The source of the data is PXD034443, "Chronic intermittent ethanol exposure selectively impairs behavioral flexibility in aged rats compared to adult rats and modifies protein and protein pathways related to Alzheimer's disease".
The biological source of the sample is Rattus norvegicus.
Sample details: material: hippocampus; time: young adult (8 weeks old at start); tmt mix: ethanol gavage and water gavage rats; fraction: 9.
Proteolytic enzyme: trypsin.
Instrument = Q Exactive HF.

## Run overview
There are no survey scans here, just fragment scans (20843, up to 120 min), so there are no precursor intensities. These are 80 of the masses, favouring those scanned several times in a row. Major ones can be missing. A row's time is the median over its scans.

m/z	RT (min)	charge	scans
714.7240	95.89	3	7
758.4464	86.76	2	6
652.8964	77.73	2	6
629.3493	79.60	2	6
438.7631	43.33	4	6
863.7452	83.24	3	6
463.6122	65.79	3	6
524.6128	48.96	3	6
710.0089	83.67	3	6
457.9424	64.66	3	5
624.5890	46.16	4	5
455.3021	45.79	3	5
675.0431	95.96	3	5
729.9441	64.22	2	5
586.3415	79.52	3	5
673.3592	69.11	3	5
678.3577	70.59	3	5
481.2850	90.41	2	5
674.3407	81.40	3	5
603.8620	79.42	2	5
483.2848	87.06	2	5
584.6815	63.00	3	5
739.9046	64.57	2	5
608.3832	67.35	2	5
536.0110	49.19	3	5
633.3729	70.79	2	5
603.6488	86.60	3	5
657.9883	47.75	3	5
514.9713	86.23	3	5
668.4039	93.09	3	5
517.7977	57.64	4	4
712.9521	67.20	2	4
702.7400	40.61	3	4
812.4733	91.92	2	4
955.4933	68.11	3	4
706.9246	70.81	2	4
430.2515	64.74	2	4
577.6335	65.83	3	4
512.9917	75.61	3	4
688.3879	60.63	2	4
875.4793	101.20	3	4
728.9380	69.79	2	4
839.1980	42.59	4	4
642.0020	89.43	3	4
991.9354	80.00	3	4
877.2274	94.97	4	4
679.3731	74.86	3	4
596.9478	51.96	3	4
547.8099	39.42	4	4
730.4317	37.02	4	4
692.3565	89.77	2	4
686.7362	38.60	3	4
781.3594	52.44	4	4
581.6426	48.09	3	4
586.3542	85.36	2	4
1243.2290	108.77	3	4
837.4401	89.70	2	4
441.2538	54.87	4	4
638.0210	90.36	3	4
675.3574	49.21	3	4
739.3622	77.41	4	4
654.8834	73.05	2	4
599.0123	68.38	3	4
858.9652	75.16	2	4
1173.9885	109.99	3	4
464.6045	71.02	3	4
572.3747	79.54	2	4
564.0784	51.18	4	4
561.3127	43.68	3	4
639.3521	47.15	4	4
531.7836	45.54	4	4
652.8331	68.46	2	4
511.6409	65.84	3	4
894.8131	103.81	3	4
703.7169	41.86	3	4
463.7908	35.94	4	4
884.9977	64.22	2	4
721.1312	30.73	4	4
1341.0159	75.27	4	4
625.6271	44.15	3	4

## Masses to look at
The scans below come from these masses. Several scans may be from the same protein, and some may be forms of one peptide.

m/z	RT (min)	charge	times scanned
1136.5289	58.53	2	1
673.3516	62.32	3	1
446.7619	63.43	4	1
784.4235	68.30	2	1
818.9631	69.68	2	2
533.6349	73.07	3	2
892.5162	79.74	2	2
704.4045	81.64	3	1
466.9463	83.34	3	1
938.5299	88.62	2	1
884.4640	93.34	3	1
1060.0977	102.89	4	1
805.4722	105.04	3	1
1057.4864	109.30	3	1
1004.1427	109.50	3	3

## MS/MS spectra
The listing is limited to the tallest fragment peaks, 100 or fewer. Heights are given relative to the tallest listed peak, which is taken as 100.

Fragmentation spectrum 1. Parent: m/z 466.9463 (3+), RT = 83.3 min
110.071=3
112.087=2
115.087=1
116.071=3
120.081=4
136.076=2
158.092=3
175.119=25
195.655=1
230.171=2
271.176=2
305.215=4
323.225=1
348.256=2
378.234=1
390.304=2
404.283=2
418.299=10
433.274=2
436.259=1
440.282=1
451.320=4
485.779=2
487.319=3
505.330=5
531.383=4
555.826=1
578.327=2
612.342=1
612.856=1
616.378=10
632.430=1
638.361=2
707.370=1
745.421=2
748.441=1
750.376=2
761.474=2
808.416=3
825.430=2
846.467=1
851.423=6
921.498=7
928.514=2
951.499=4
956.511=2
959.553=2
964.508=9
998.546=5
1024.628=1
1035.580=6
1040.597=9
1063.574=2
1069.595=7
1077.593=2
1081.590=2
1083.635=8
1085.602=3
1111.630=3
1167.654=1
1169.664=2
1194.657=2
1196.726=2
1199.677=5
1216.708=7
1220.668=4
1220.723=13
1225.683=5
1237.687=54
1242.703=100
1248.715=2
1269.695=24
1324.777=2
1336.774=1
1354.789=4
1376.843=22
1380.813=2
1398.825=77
Peaks accounted for: {"imm. R-NH3": 112.087, "y1-NH3": 158.092, "y1": 175.119, "y2-NH3": 271.176, "whole tag": 305.215, "a1": 390.304, "b1": 418.299, "b2": 531.383, "y6": 616.378, "b3": 632.430, "y7-NH3": 750.376, "y8-NH3": 851.423, "y9-NH3": 964.508, "b7": 998.546, "a8": 1083.635, "b8": 1111.630, "precursor": 1398.825}
Candidates:
#1 [TMTpro]-IITEGASILR + a sodium ion in place of a proton (+21.982 Da) (site open): probable
From: Protein phosphatase 3 catalytic subunit alpha (Ppp3ca, P63329)

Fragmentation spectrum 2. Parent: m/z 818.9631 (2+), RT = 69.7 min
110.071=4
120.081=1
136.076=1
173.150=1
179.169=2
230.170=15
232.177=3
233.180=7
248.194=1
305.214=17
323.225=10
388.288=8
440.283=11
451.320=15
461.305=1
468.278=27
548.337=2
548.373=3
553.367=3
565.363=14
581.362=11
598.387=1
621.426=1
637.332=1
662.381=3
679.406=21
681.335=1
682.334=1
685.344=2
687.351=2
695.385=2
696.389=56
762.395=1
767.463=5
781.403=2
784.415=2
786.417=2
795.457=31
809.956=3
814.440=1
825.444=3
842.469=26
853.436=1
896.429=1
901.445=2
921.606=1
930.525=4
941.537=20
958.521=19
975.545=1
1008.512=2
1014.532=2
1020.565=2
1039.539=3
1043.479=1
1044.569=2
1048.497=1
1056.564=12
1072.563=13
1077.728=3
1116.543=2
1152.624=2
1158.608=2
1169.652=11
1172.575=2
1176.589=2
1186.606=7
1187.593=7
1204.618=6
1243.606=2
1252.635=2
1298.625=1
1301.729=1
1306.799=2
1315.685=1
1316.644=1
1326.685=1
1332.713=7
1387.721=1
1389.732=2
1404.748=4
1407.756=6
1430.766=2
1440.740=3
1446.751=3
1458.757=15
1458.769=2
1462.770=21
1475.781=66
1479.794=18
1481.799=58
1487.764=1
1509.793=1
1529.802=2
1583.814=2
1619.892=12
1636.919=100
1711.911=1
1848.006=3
Peaks accounted for: {"imm. Y": 136.076, "whole tag": 305.214, "a1": 440.283, "y1": 451.320, "b1": 468.278, "y2-NH3": 548.337, "a2": 553.367, "y2": 565.363, "b2": 581.362, "y3-NH3": 662.381, "y3": 679.406, "b3": 696.389, "a4": 767.463, "b4": 795.457, "precursor-H2O++": 809.956, "y4-NH3": 825.444, "y4": 842.469, "a5": 930.525, "y5": 941.537, "b5": 958.521, "y6-NH3": 1039.539, "a6": 1044.569, "y6": 1056.564, "b6": 1072.563, "y7-NH3": 1152.624, "a7": 1158.608, "y7": 1169.652, "b7": 1186.606, "precursor": 1636.919}
Candidates:
#1 [TMTpro]-YLDVYNNK[TMTpro]: confident
From: Protein phosphatase 3 catalytic subunit alpha (Ppp3ca, P63329) (or a close relative)

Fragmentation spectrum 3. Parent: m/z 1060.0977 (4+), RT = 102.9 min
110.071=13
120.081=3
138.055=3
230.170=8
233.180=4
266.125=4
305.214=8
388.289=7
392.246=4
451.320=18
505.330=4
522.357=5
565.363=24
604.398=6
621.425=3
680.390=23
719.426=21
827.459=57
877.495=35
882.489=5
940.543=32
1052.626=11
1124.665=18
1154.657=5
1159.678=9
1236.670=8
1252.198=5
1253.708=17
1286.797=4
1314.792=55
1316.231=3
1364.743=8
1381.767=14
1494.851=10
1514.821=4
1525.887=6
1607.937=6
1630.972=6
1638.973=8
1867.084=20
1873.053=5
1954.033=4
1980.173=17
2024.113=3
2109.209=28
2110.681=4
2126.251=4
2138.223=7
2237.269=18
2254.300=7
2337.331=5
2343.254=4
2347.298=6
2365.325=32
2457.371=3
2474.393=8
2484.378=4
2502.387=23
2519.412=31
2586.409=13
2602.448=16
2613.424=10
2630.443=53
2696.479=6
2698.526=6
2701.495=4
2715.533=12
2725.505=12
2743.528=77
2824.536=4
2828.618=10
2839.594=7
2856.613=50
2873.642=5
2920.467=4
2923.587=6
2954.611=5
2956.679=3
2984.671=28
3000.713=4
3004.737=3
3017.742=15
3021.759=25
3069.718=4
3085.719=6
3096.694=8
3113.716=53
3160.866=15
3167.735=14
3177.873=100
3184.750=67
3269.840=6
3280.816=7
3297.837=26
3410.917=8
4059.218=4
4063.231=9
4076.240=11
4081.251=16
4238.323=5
Peaks accounted for: {"imm. H": 110.071, "imm. F": 120.081, "int. QH": 266.125, "whole tag": 305.214, "b1": 392.246, "y1": 451.320, "b2": 505.330, "y2": 565.363, "b3": 604.398, "y3": 680.390, "b4": 719.426, "y4": 827.459, "b5": 882.489, "y5": 940.543, "y7": 1124.665, "y8-NH3": 1236.670, "y8": 1253.708, "a6": 1286.797, "b6": 1314.792, "y9-NH3": 1364.743, "y9": 1381.767, "y10": 1494.851, "b8": 1525.887, "y11": 1607.937, "b9": 1638.973, "b11": 1867.084, "y13": 1873.053, "b12": 1980.173, "b13": 2109.209, "b14": 2237.269, "a15": 2337.331, "b15-H2O": 2347.298, "b15": 2365.325, "a16": 2474.393, "y18": 2484.378, "b16": 2502.387, "a17": 2602.448, "b17-NH3": 2613.424, "b17": 2630.443, "a18": 2715.533, "b18-H2O": 2725.505, "b18": 2743.528, "a19": 2828.618, "b19-NH3": 2839.594, "b19": 2856.613, "y22": 2923.587, "a20": 2956.679, "b20": 2984.671, "a21": 3085.719, "b21-NH3": 3096.694, "b21": 3113.716, "b22-NH3": 3167.735, "b22": 3184.750, "a23": 3269.840, "b23-NH3": 3280.816, "b23": 3297.837, "b24": 3410.917}
Candidates:
#1 [TMTpro]-SIVDYK[TMTpro]PNLDLLEQQHQLIQEALIFDNK[TMTpro]: confident
From: Alpha-actinin-4 (Actn4, Q9QXQ0)

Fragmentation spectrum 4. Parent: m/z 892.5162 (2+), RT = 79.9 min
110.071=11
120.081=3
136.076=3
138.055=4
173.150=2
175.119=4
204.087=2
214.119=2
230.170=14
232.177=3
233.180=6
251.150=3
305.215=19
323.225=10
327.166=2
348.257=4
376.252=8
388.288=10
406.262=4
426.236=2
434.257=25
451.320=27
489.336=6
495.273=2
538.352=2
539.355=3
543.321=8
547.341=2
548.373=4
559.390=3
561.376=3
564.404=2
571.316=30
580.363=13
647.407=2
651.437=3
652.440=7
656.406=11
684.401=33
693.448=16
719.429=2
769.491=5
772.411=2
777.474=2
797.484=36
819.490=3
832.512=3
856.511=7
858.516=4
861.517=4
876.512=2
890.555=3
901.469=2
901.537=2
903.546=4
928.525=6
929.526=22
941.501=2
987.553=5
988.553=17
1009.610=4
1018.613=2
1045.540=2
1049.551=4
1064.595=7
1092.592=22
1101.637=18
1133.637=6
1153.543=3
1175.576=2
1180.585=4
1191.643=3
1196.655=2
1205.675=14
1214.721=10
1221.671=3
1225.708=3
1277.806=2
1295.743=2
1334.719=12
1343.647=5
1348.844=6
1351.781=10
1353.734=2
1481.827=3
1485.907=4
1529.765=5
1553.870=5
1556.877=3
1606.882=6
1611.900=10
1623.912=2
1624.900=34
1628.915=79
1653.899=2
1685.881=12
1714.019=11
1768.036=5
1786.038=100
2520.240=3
Peaks accounted for: {"imm. H": 110.071, "imm. Y": 136.076, "whole tag": 305.215, "a1": 406.262, "b1": 434.257, "y1": 451.320, "int. HLLM": 495.273, "a2": 543.321, "b2": 571.316, "y2": 580.363, "a3": 656.406, "b3": 684.401, "y3": 693.448, "a4": 769.491, "b4": 797.484, "y4": 856.511, "b5": 928.525, "y5": 987.553}
Candidates:
#1 [TMTpro]-EHLLMYLEK[TMTpro]: confident
From: Tropomodulin-2 (Tmod2, P70566)

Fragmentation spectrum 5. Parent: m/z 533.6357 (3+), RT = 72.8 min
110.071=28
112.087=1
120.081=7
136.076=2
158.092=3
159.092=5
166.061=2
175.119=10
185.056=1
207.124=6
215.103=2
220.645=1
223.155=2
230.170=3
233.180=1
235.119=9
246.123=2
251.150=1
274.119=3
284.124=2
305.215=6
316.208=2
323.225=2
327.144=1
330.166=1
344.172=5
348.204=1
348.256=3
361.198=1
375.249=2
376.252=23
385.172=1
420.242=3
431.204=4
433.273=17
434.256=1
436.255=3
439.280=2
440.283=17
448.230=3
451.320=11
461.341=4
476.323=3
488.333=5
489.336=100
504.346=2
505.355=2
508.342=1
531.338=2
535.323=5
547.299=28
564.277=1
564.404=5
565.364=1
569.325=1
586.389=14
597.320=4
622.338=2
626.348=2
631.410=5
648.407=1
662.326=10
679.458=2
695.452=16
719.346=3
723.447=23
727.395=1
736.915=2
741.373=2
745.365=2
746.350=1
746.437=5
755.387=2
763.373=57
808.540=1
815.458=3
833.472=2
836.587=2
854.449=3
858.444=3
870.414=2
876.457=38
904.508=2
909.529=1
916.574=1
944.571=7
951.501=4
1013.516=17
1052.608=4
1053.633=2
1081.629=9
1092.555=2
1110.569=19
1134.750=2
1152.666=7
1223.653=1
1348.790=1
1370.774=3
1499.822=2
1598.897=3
Peaks accounted for: {"imm. H": 110.071, "imm. R-NH3": 112.087, "y1-NH3": 158.092, "imm. W": 159.092, "y1": 175.119, "int. PH-CO": 207.124, "int. DV": 215.103, "int. HI-CO": 223.155, "int. PH": 235.119, "int. SW-CO": 246.123, "int. HI": 251.150, "int. SW": 274.119, "whole tag": 305.215, "int. ITD": 330.166, "y2-NH3": 344.172, "int. LPH": 348.204, "a1": 348.256, "y2": 361.198, "b1": 376.252, "y3-NH3": 431.204, "y3": 448.230, "a2": 461.341, "b2": 489.336, "y4": 547.299, "int. PHITD": 564.277, "b3": 586.389, "y5": 662.326, "a4": 695.452, "b4": 723.447, "y6-H2O": 745.365, "y6-NH3": 746.350, "y6": 763.373, "y7-H2O": 858.444, "y7": 876.457, "y8": 1013.516, "b7": 1052.608, "y9-H2O": 1092.555, "y9": 1110.569, "y10": 1223.653, "precursor": 1598.897}
Candidates:
#1 [TMTpro]-ALPHITDVSWR: confident
From: COMM domain-containing protein 3 (Commd3, Q6P9U3)

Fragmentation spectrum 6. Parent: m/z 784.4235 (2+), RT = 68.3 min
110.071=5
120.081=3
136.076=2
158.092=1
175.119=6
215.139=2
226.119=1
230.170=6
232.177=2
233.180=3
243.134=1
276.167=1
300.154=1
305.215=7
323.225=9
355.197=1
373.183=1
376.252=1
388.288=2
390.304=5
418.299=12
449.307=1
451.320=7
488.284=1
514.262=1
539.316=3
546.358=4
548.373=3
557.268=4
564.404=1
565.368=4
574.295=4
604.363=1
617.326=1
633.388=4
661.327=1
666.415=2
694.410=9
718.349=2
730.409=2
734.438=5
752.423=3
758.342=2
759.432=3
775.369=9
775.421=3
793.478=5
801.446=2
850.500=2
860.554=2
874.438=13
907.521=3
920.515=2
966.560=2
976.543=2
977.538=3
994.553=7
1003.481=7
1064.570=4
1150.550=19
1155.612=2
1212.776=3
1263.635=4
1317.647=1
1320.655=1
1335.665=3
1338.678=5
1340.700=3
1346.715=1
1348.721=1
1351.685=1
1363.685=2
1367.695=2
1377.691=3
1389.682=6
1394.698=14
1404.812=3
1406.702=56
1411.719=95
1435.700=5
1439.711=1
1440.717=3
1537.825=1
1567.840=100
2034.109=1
Peaks accounted for: {"imm. F": 120.081, "y1-NH3": 158.092, "y1": 175.119, "y2": 276.167, "whole tag": 305.215, "y3-NH3": 373.183, "a1": 390.304, "b1": 418.299, "y5-NH3": 557.268, "b2": 565.368, "y5": 574.295, "y6": 661.327, "a3": 666.415, "b3": 694.410, "y7": 718.349, "y8-NH3": 758.342, "y8": 775.369, "precursor-H2O++": 775.421, "b4": 793.478, "b5": 850.500, "y9": 874.438, "b6": 907.521, "a7": 966.560, "b7-H2O": 976.543, "b7": 994.553, "y10": 1003.481, "y11": 1150.550, "precursor": 1567.840}
Candidates:
#1 [TMTpro]-LFEVGGSPSNTR: confident
From: a variant or close relative of Protein phosphatase 3 catalytic subunit alpha (Ppp3ca, P63329)

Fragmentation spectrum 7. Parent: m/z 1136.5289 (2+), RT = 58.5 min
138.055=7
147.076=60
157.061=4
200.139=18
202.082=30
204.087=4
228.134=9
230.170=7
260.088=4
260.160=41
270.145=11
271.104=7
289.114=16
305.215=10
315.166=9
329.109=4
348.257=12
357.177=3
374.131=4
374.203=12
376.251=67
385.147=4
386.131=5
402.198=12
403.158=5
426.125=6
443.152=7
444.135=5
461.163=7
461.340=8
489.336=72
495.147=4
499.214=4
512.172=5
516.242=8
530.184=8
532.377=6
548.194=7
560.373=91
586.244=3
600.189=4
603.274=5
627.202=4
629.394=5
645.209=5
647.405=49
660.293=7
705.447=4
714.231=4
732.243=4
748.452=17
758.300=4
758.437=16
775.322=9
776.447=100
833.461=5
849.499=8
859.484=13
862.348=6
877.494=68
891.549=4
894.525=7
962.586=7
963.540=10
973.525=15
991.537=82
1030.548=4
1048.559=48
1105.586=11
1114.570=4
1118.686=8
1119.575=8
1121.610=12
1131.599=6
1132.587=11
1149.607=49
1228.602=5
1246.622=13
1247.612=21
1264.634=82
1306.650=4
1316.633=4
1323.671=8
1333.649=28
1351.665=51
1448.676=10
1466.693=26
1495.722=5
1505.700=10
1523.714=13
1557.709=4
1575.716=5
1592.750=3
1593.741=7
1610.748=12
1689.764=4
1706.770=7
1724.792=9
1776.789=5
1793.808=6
Peaks accounted for: {"y1": 147.076, "int. NI-CO": 200.139, "int. SN": 202.082, "int. NI": 228.134, "int. SN[Deamidated]G": 260.088, "y2": 260.160, "int. SNS-H2O": 271.104, "int. SNS": 289.114, "whole tag": 305.215, "int. SNI": 315.166, "a1": 348.257, "y3-NH3": 357.177, "int. N[Deamidated]GSN": 374.131, "y3": 374.203, "b1": 376.251, "int. SSNI": 402.198, "int. NSSN": 403.158, "a2": 461.340, "b2": 489.336, "a3": 532.377, "b3": 560.373, "b4-H2O": 629.394, "b4": 647.405, "a5": 748.452, "b5-H2O": 758.437, "b5": 776.447, "a6": 849.499, "b6-H2O": 859.484, "b6": 877.494, "a7": 963.540, "b7-H2O": 973.525, "b7": 991.537, "b8-H2O": 1030.548, "b8": 1048.559, "a9": 1121.610, "b9-H2O": 1131.599, "b9-NH3": 1132.587, "b9": 1149.607, "b10-H2O": 1246.622, "b10-NH3": 1247.612, "b10": 1264.634, "a11": 1323.671, "b11-H2O": 1333.649, "b11": 1351.665, "b12-H2O": 1448.676, "b12": 1466.693, "a13": 1495.722, "b13-H2O": 1505.700, "b13": 1523.714, "b14": 1610.748, "b15-H2O": 1706.770, "b15": 1724.792, "b16-H2O": 1793.808}
Candidates:
#1 [TMTpro]-ALASETNGTDSN[Deamidated]GSNSSNIQ: confident
From: Protein phosphatase 3 catalytic subunit alpha (Ppp3ca, P63329)

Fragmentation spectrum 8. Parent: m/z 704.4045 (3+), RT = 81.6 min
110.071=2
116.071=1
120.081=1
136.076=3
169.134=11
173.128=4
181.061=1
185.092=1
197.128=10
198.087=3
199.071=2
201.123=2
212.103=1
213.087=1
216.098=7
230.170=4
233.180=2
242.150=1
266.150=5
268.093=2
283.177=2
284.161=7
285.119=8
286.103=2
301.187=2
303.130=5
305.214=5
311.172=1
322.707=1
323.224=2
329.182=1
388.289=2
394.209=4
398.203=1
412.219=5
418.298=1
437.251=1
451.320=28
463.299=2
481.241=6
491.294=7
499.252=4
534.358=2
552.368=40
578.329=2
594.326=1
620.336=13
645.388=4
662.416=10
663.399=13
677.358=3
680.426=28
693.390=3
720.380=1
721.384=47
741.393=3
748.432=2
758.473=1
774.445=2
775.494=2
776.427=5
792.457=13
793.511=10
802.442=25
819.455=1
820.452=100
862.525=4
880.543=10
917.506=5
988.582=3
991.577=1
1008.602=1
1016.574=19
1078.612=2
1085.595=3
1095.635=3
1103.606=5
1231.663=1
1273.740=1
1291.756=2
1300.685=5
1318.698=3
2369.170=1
Peaks accounted for: {"int. VP-CO": 169.134, "int. TV-CO": 173.128, "int. VP": 197.128, "int. SQ-H2O": 198.087, "int. TV": 201.123, "int. SQ": 216.098, "int. LQ": 242.150, "int. PVS-H2O": 266.150, "int. PVS": 284.161, "int. SQS-H2O": 285.119, "int. SQS": 303.130, "whole tag": 305.214, "int. QSL-H2O": 311.172, "int. QSL": 329.182, "int. PVSQ": 412.219, "y1": 451.320, "a1": 463.299, "b1": 491.294, "int. PVSQS": 499.252, "y2-H2O": 534.358, "y2": 552.368, "b2": 620.336, "y3-H2O": 662.416, "y3-NH3": 663.399, "y3": 680.426, "a3": 693.390, "b3": 721.384, "y4-H2O": 775.494, "a4": 792.457, "y4": 793.511, "b4-H2O": 802.442, "b4": 820.452, "y5-H2O": 862.525, "y5": 880.543, "b5": 917.506, "a6": 988.582, "y6-NH3": 991.577, "y6": 1008.602, "b6": 1016.574, "y7-NH3": 1078.612, "b7-H2O": 1085.595, "y7": 1095.635, "b7": 1103.606, "b8": 1231.663, "y9-H2O": 1273.740, "y9": 1291.756, "b9-H2O": 1300.685, "b9": 1318.698}
Candidates:
#1 [TMTpro]-WETVPVSQSLQTK[TMTpro]: confident
From: Vacuolar protein-sorting-associated protein 36 (Vps36, P0C0A2)

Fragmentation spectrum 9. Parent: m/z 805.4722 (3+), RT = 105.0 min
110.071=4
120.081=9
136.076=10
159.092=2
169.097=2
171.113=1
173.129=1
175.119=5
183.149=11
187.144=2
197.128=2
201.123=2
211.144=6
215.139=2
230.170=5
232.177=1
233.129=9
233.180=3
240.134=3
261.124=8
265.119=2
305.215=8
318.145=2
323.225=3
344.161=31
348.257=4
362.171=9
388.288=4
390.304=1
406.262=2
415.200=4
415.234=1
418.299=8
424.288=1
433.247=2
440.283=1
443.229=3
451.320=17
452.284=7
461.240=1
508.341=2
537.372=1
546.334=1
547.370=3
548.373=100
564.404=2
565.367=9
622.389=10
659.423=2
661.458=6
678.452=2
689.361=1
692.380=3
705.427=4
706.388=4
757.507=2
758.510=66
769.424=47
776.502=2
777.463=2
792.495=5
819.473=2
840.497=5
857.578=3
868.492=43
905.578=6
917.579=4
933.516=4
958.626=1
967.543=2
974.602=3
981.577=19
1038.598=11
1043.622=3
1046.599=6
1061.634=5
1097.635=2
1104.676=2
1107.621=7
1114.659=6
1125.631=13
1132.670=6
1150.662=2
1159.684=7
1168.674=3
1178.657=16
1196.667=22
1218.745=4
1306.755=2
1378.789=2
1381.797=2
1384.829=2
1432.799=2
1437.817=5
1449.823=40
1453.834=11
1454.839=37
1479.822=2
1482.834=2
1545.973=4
Peaks accounted for: {"imm. F": 120.081, "imm. Y": 136.076, "int. AP": 169.097, "int. LG": 171.113, "int. TV-CO": 173.129, "int. PL-CO": 183.149, "int. VP": 197.128, "int. TV": 201.123, "int. PL": 211.144, "int. PY-CO": 233.129, "int. PY": 261.124, "int. YT": 265.119, "whole tag": 305.215, "int. PYT-H2O": 344.161, "int. PYT": 362.171, "a1": 390.304, "b1": 418.299, "y1": 451.320, "int. PYTV": 461.240, "a2": 537.372, "y2": 548.373, "b2": 565.367, "b3": 622.389, "y3": 661.458, "b4-CH4SO": 705.427, "y4": 758.510, "b4": 769.424, "a5": 840.497, "y5": 857.578, "b5": 868.492, "b6-CH4SO": 917.579, "y6": 958.626, "b7-CH4SO": 974.602, "b6": 981.577, "b7": 1038.598, "b8-CH4SO": 1061.634, "a8": 1097.635, "b8-H2O": 1107.621, "b8": 1125.631, "b9-CH4SO": 1132.670, "a9": 1168.674, "b9-H2O": 1178.657, "b9": 1196.667, "y8": 1218.745}
Candidates:
#1 [TMTpro]-LFGM[Oxidation]VLGSAPYTVPLPK[TMTpro]: confident
From: MICOS complex subunit Mic60 (Immt, Q3KR86)

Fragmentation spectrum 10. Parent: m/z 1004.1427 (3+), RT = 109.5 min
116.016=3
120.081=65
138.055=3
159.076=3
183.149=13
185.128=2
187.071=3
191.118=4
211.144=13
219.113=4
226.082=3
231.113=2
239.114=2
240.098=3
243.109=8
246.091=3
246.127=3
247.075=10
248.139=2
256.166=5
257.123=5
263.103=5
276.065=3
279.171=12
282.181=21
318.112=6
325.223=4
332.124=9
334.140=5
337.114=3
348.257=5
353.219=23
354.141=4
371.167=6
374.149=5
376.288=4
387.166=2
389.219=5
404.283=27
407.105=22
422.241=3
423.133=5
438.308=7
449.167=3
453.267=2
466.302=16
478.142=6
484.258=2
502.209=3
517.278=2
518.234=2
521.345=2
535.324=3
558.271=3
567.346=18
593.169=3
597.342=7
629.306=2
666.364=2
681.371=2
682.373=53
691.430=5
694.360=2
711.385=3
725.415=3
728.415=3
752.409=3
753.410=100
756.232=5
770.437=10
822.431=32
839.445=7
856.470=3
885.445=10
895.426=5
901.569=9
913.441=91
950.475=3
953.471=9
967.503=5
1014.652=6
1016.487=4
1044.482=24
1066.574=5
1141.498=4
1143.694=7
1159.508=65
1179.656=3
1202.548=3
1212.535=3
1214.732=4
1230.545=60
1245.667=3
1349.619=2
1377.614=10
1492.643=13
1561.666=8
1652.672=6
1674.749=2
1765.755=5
Peaks accounted for: {"imm. F": 120.081, "int. DA-CO": 159.076, "int. LP-CO": 183.149, "int. LA": 185.128, "int. DA": 187.071, "int. AF-CO": 191.118, "int. LP": 211.144, "int. AF": 219.113, "int. NQ": 243.109, "int. MN": 246.091, "int. MD": 247.075, "int. LAA": 256.166, "int. QQ": 257.123, "int. FD": 263.103, "int. DC[Carbamidomethyl]": 276.065, "y2": 279.171, "int. PLA": 282.181, "int. MDA": 318.112, "int. DAF": 334.140, "int. PLAA": 353.219, "int. NQQ": 371.167, "int. MNQ": 374.149, "a1": 376.288, "y3-H2O": 389.219, "b1": 404.283, "int. C[Carbamidomethyl]MD": 407.105, "int. FDC[Carbamidomethyl]": 423.133, "int. DAFD": 449.167, "int. PLAAL": 466.302, "int. DAC[Carbamidomethyl]M": 478.142, "int. C[Carbamidomethyl]LPL": 484.258, "int. MNQQ": 502.209, "y4-H2O": 517.278, "int. NQQF": 518.234, "b2": 567.346, "int. PLAALM": 597.342, "b3": 682.373, "a4": 725.415, "b4": 753.410, "a5": 885.445, "b5-H2O": 895.426, "b5": 913.441, "a6": 1016.487, "b6": 1044.482, "b7-H2O": 1141.498, "b7": 1159.508, "a8": 1202.548, "b8-H2O": 1212.535, "b8": 1230.545, "y11": 1245.667, "a9": 1349.619, "b9": 1377.614, "b10": 1492.643, "b11": 1652.672, "b12": 1765.755}
Candidates:
#1 [TMTpro]-VYDAC[Carbamidomethyl]MDAFDC[Carbamidomethyl]LPLAALMNQQFL: confident
From: Protein phosphatase 3 catalytic subunit alpha (Ppp3ca, P63329)

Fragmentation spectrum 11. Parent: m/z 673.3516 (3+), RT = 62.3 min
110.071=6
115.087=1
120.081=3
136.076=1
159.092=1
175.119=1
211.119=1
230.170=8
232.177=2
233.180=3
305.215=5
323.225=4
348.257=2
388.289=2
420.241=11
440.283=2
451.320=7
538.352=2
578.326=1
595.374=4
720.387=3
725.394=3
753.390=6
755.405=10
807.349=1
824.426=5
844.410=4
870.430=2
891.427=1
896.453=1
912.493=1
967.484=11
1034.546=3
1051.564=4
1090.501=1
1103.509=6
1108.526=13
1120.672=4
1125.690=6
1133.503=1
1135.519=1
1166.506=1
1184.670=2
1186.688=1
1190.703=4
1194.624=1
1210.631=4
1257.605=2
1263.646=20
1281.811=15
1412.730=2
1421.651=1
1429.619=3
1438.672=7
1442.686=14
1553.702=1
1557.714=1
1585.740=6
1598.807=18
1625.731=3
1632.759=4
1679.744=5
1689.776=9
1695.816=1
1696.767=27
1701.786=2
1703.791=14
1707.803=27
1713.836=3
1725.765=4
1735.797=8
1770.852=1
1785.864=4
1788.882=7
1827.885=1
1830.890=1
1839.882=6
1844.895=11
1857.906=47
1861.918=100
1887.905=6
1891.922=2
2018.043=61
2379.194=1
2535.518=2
Peaks accounted for: {"imm. F": 120.081, "imm. W": 159.092, "whole tag": 305.215, "b1": 420.241, "y1": 451.320, "y2": 538.352, "a2": 578.326, "y3": 595.374, "a3": 725.394, "b3": 753.390, "y4": 755.405, "b4": 824.426, "y5": 870.430, "y6": 967.484, "b6-NH3": 1034.546, "b6": 1051.564, "y8": 1194.624, "b8": 1263.646, "y10": 1412.730, "y11": 1598.807, "precursor": 2018.043}
Candidates:
#1 [TMTpro]-DWFAARPDC[Carbamidomethyl]GSK[TMTpro]: confident
From: F-box protein 44 (Fbxo44, D4A6R1)

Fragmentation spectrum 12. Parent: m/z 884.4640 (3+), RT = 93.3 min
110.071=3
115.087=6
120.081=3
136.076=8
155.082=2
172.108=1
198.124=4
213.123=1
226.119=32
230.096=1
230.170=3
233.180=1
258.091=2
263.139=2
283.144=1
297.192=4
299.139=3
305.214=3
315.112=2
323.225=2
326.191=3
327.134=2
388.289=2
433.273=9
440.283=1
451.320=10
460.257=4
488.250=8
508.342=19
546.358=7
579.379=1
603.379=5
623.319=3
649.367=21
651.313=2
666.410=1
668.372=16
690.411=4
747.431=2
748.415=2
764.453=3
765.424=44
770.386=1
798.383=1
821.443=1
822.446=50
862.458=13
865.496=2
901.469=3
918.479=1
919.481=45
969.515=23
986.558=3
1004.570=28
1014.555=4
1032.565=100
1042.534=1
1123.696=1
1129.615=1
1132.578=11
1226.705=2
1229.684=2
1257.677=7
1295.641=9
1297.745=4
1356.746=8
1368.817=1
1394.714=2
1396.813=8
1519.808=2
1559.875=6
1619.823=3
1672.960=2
Peaks accounted for: {"imm. F": 120.081, "imm. Y": 136.076, "int. GP": 155.082, "int. PQ-CO": 198.124, "int. PQ": 226.119, "int. PC[Carbamidomethyl]-CO": 230.096, "int. PC[Carbamidomethyl]": 258.091, "int. VY": 263.139, "int. YY-CO": 299.139, "whole tag": 305.214, "int. GPC[Carbamidomethyl]": 315.112, "int. YY": 327.134, "b1": 433.273, "y1": 451.320, "int. PQVY": 488.250, "y2": 508.342, "b2": 546.358, "b3": 603.379, "int. PQVYY": 651.313, "y3": 668.372, "b4": 690.411, "b5": 747.431, "y4": 765.424, "int. PQVYYF": 798.383, "y5": 822.446, "b6": 862.458, "b7-H2O": 901.469, "b7": 919.481, "y6": 969.515, "a8": 1004.570, "b8-H2O": 1014.555, "b8": 1032.565, "b9": 1129.615, "y7": 1132.578, "a10": 1229.684, "b10": 1257.677, "y8": 1295.641, "b11": 1356.746, "y9": 1394.714, "b12": 1519.808, "y11": 1619.823}
Candidates:
#1 [TMTpro]-QLGSGDGIPQVYYFGPC[Carbamidomethyl]GK[TMTpro]: confident
From: Casein kinase I isoform gamma-3 (Csnk1g3, Q62763)

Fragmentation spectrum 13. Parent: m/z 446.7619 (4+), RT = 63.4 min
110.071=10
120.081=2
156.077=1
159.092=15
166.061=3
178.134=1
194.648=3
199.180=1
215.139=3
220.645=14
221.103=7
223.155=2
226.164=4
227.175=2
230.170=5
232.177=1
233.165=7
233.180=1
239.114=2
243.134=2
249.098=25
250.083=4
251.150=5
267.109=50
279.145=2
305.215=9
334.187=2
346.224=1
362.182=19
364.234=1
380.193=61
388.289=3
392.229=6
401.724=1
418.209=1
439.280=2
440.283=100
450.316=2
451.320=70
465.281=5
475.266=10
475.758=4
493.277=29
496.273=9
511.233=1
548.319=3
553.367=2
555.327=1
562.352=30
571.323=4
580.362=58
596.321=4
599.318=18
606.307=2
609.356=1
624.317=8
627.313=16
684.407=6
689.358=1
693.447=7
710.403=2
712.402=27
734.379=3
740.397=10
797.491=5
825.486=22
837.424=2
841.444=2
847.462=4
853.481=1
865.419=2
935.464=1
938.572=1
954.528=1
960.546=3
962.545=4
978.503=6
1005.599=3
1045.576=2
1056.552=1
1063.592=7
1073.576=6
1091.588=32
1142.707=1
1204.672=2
The same neutral mass as scan 4, in a different charge state, but 16 min earlier. Shared peaks include that scan's b4, y1, y2 and y3.
Peaks accounted for: {"imm. H": 110.071, "y1++": 226.164, "whole tag": 305.215, "int. HLL": 364.234, "y1": 451.320, "y2-H2O": 562.352, "y2": 580.362, "y3": 693.447, "b4": 797.491, "a6": 1063.592, "b6-H2O": 1073.576, "b6": 1091.588, "b7": 1204.672}
Candidates:
#1 [TMTpro]-EHLLMYLEK[TMTpro]: confident
From: Tropomodulin-2 (Tmod2, P70566)

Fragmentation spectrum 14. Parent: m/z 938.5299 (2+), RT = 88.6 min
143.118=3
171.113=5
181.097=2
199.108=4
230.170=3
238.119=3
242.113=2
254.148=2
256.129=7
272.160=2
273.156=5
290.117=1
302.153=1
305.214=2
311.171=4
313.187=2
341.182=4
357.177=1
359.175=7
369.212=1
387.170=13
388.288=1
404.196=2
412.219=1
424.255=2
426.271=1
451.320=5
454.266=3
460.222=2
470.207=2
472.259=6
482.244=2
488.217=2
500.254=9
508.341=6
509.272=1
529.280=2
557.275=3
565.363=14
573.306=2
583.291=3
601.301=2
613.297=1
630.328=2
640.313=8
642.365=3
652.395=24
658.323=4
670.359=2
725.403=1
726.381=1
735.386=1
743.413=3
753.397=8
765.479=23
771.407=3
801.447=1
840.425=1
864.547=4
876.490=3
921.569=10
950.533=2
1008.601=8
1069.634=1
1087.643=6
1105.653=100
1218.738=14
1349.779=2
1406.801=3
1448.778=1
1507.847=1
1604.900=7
Peaks accounted for: {"a2": 143.118, "b2": 171.113, "int. TP-H2O": 181.097, "int. TP": 199.108, "int. PTG-H2O": 238.119, "int. PSG": 242.113, "b3-H2O": 254.148, "int. PTG": 256.129, "b3": 272.160, "int. TGM": 290.117, "int. GML": 302.153, "whole tag": 305.214, "int. PSGV": 341.182, "int. TPTG": 357.177, "b4": 369.212, "int. PTGM": 387.170, "y1": 451.320, "int. PSGVL": 454.266, "int. PTGML": 500.254, "y2": 508.341, "b6-H2O": 509.272, "y3": 565.363, "a7": 630.328, "b7-H2O": 640.313, "y4": 652.395, "b7": 658.323, "a8": 743.413, "b8-H2O": 753.397, "y5": 765.479, "b8": 771.407, "y6": 864.547, "y7": 921.569, "y8": 1008.601, "y9-H2O": 1087.643, "y9": 1105.653, "y10": 1218.738, "y11": 1349.779, "y12": 1406.801, "y13": 1507.847, "y14": 1604.900}
Candidates:
#1 GLTPTGMLPSGVLSGGK[TMTpro]: confident
From: Protein phosphatase 3 catalytic subunit alpha (Ppp3ca, P63329)

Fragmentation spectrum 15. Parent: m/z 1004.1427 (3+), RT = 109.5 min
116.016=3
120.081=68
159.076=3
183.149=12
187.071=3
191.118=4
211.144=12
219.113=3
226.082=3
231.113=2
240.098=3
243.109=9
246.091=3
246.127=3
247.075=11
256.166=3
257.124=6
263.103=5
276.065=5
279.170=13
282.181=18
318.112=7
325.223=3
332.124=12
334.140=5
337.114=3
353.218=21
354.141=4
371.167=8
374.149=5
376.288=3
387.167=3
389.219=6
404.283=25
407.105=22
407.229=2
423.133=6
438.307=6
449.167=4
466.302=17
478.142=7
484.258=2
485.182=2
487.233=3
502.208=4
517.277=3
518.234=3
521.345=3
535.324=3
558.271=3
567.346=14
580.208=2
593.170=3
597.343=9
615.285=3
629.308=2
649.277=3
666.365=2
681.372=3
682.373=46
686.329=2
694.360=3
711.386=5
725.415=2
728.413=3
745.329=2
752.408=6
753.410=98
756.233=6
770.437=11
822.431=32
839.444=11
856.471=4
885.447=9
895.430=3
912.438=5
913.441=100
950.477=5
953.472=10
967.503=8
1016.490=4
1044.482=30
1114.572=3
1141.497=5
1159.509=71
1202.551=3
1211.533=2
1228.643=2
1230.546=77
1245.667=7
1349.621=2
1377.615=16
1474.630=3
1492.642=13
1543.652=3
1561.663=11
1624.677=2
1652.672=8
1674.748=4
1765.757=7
Same precursor as scan 10 and at about the same time. Shared peaks include that scan's b7, b8, b9, b10, b11, b12, y2 and y11.
Peaks accounted for: {"imm. F": 120.081, "int. DA-CO": 159.076, "int. LP-CO": 183.149, "int. DA": 187.071, "int. AF-CO": 191.118, "int. LP": 211.144, "int. AF": 219.113, "int. NQ": 243.109, "int. MN": 246.091, "int. MD": 247.075, "int. LAA": 256.166, "int. QQ": 257.124, "int. FD": 263.103, "int. DC[Carbamidomethyl]": 276.065, "y2": 279.170, "int. PLA": 282.181, "int. MDA": 318.112, "int. DAF": 334.140, "int. PLAA": 353.218, "int. NQQ": 371.167, "int. MNQ": 374.149, "a1": 376.288, "y3-H2O": 389.219, "b1": 404.283, "int. C[Carbamidomethyl]MD": 407.105, "y3": 407.229, "int. FDC[Carbamidomethyl]": 423.133, "int. DAFD": 449.167, "int. PLAAL": 466.302, "int. DAC[Carbamidomethyl]M": 478.142, "int. C[Carbamidomethyl]LPL": 484.258, "int. LMNQ": 487.233, "int. MNQQ": 502.208, "y4-H2O": 517.277, "int. NQQF": 518.234, "b2": 567.346, "int. PLAALM": 597.343, "b3": 682.373, "a4": 725.415, "b4": 753.410, "a5": 885.447, "b5-H2O": 895.430, "b5": 913.441, "a6": 1016.490, "b6": 1044.482, "b7-H2O": 1141.497, "b7": 1159.509, "a8": 1202.551, "y11-NH3": 1228.643, "b8": 1230.546, "y11": 1245.667, "a9": 1349.621, "b9": 1377.615, "b10-H2O": 1474.630, "b10": 1492.642, "a11": 1624.677, "b11": 1652.672, "b12": 1765.757}
Candidates:
#1 [TMTpro]-VYDAC[Carbamidomethyl]MDAFDC[Carbamidomethyl]LPLAALMNQQFL: confident
From: Protein phosphatase 3 catalytic subunit alpha (Ppp3ca, P63329)

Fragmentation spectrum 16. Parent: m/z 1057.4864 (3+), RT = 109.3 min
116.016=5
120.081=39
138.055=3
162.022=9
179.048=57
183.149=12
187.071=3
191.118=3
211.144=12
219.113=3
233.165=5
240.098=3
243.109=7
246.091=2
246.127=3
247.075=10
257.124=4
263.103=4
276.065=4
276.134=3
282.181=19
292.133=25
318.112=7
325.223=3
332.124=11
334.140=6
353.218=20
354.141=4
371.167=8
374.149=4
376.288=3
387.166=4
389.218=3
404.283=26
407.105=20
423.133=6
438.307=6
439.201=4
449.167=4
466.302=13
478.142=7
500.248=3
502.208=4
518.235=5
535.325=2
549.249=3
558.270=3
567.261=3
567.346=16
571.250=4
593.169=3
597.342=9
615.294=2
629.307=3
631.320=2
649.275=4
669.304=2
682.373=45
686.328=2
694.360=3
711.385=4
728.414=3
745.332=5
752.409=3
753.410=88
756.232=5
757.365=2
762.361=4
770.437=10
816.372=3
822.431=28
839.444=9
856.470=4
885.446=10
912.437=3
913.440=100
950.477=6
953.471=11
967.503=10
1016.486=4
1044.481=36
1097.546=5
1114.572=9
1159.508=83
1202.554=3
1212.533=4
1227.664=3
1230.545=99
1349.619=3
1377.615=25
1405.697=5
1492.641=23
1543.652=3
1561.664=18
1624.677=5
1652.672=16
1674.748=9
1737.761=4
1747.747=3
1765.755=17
Against scan 10, the neutral mass is about 160.03 Da heavier. Shared peaks include scan 10's b5, b6, b7, b8, b9, b10, b11 and b12. Shifted by that mass: that scan's y2 to 439.201 (y3 here), y11 to 1405.697 (y12 here).
Peaks accounted for: {"imm. F": 120.081, "y1": 179.048, "int. LP-CO": 183.149, "int. DA": 187.071, "int. AF-CO": 191.118, "int. LP": 211.144, "int. AF": 219.113, "int. NQ": 243.109, "int. MN": 246.091, "int. MD": 247.075, "int. QQ": 257.124, "int. FD": 263.103, "int. DC[Carbamidomethyl]": 276.065, "int. QF": 276.134, "int. PLA": 282.181, "y2": 292.133, "int. MDA": 318.112, "int. DAF": 334.140, "int. PLAA": 353.218, "int. NQQ": 371.167, "int. MNQ": 374.149, "a1": 376.288, "int. QFL": 389.218, "b1": 404.283, "int. C[Carbamidomethyl]MD": 407.105, "int. FDC[Carbamidomethyl]": 423.133, "y3": 439.201, "int. DAFD": 449.167, "int. PLAAL": 466.302, "int. DAC[Carbamidomethyl]M": 478.142, "int. MNQQ": 502.208, "int. NQQF": 518.235, "y4-H2O": 549.249, "y4": 567.261, "b2": 567.346, "int. PLAALM": 597.342, "b3": 682.373, "b4": 753.410, "a5": 885.446, "b5": 913.440, "a6": 1016.486, "b6": 1044.481, "b7": 1159.508, "a8": 1202.554, "b8-H2O": 1212.533, "b8": 1230.545, "a9": 1349.619, "b9": 1377.615, "y12": 1405.697, "b10": 1492.641, "a11": 1624.677, "b11": 1652.672, "a12": 1737.761, "b12-H2O": 1747.747, "b12": 1765.755}
Candidates:
#1 [TMTpro]-VYDAC[Carbamidomethyl]MDAFDC[Carbamidomethyl]LPLAALMNQQFLC[Carbamidomethyl]: confident
From: Protein phosphatase 3 catalytic subunit alpha (Ppp3ca, P63329)

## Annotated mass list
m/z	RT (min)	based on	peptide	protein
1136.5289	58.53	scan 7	[TMTpro]-ALASETNGTDSN[Deamidated]GSNSSNIQ	Ppp3ca
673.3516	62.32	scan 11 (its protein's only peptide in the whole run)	[TMTpro]-DWFAARPDC[Carbamidomethyl]GSK[TMTpro]	Fbxo44 (rests on one peptide)
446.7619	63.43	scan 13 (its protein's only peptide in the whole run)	[TMTpro]-EHLLMYLEK[TMTpro]	Tmod2 (rests on one peptide)
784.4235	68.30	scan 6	[TMTpro]-LFEVGGSPSNTR	a variant or close relative of Ppp3ca
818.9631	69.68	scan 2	[TMTpro]-YLDVYNNK[TMTpro]	Ppp3ca (or a close relative)
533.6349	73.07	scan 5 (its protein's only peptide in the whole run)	[TMTpro]-ALPHITDVSWR	Commd3 (rests on one peptide)
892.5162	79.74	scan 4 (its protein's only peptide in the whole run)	[TMTpro]-EHLLMYLEK[TMTpro]	Tmod2 (rests on one peptide)
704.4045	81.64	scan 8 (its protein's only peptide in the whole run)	[TMTpro]-WETVPVSQSLQTK[TMTpro]	Vps36 (rests on one peptide)
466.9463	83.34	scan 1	[TMTpro]-IITEGASILR with a sodium ion in place of a proton (+21.982 Da) (unlocalised)	Ppp3ca
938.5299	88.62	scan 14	GLTPTGMLPSGVLSGGK[TMTpro]	Ppp3ca
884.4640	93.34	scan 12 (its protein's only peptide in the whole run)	[TMTpro]-QLGSGDGIPQVYYFGPC[Carbamidomethyl]GK[TMTpro]	Csnk1g3 (rests on one peptide)
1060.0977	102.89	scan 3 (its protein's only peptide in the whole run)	[TMTpro]-SIVDYK[TMTpro]PNLDLLEQQHQLIQEALIFDNK[TMTpro]	Actn4 (rests on one peptide)
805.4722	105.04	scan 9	[TMTpro]-LFGM[Oxidation]VLGSAPYTVPLPK[TMTpro]	Immt
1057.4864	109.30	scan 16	[TMTpro]-VYDAC[Carbamidomethyl]MDAFDC[Carbamidomethyl]LPLAALMNQQFLC[Carbamidomethyl]	Ppp3ca
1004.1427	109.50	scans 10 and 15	[TMTpro]-VYDAC[Carbamidomethyl]MDAFDC[Carbamidomethyl]LPLAALMNQQFL	Ppp3ca

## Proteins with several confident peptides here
- Scans 1, 2, 6, 7, 10, 14, 15 and 16: 7 peptides of Protein phosphatase 3 catalytic subunit alpha (Ppp3ca, P63329) or of its close relatives.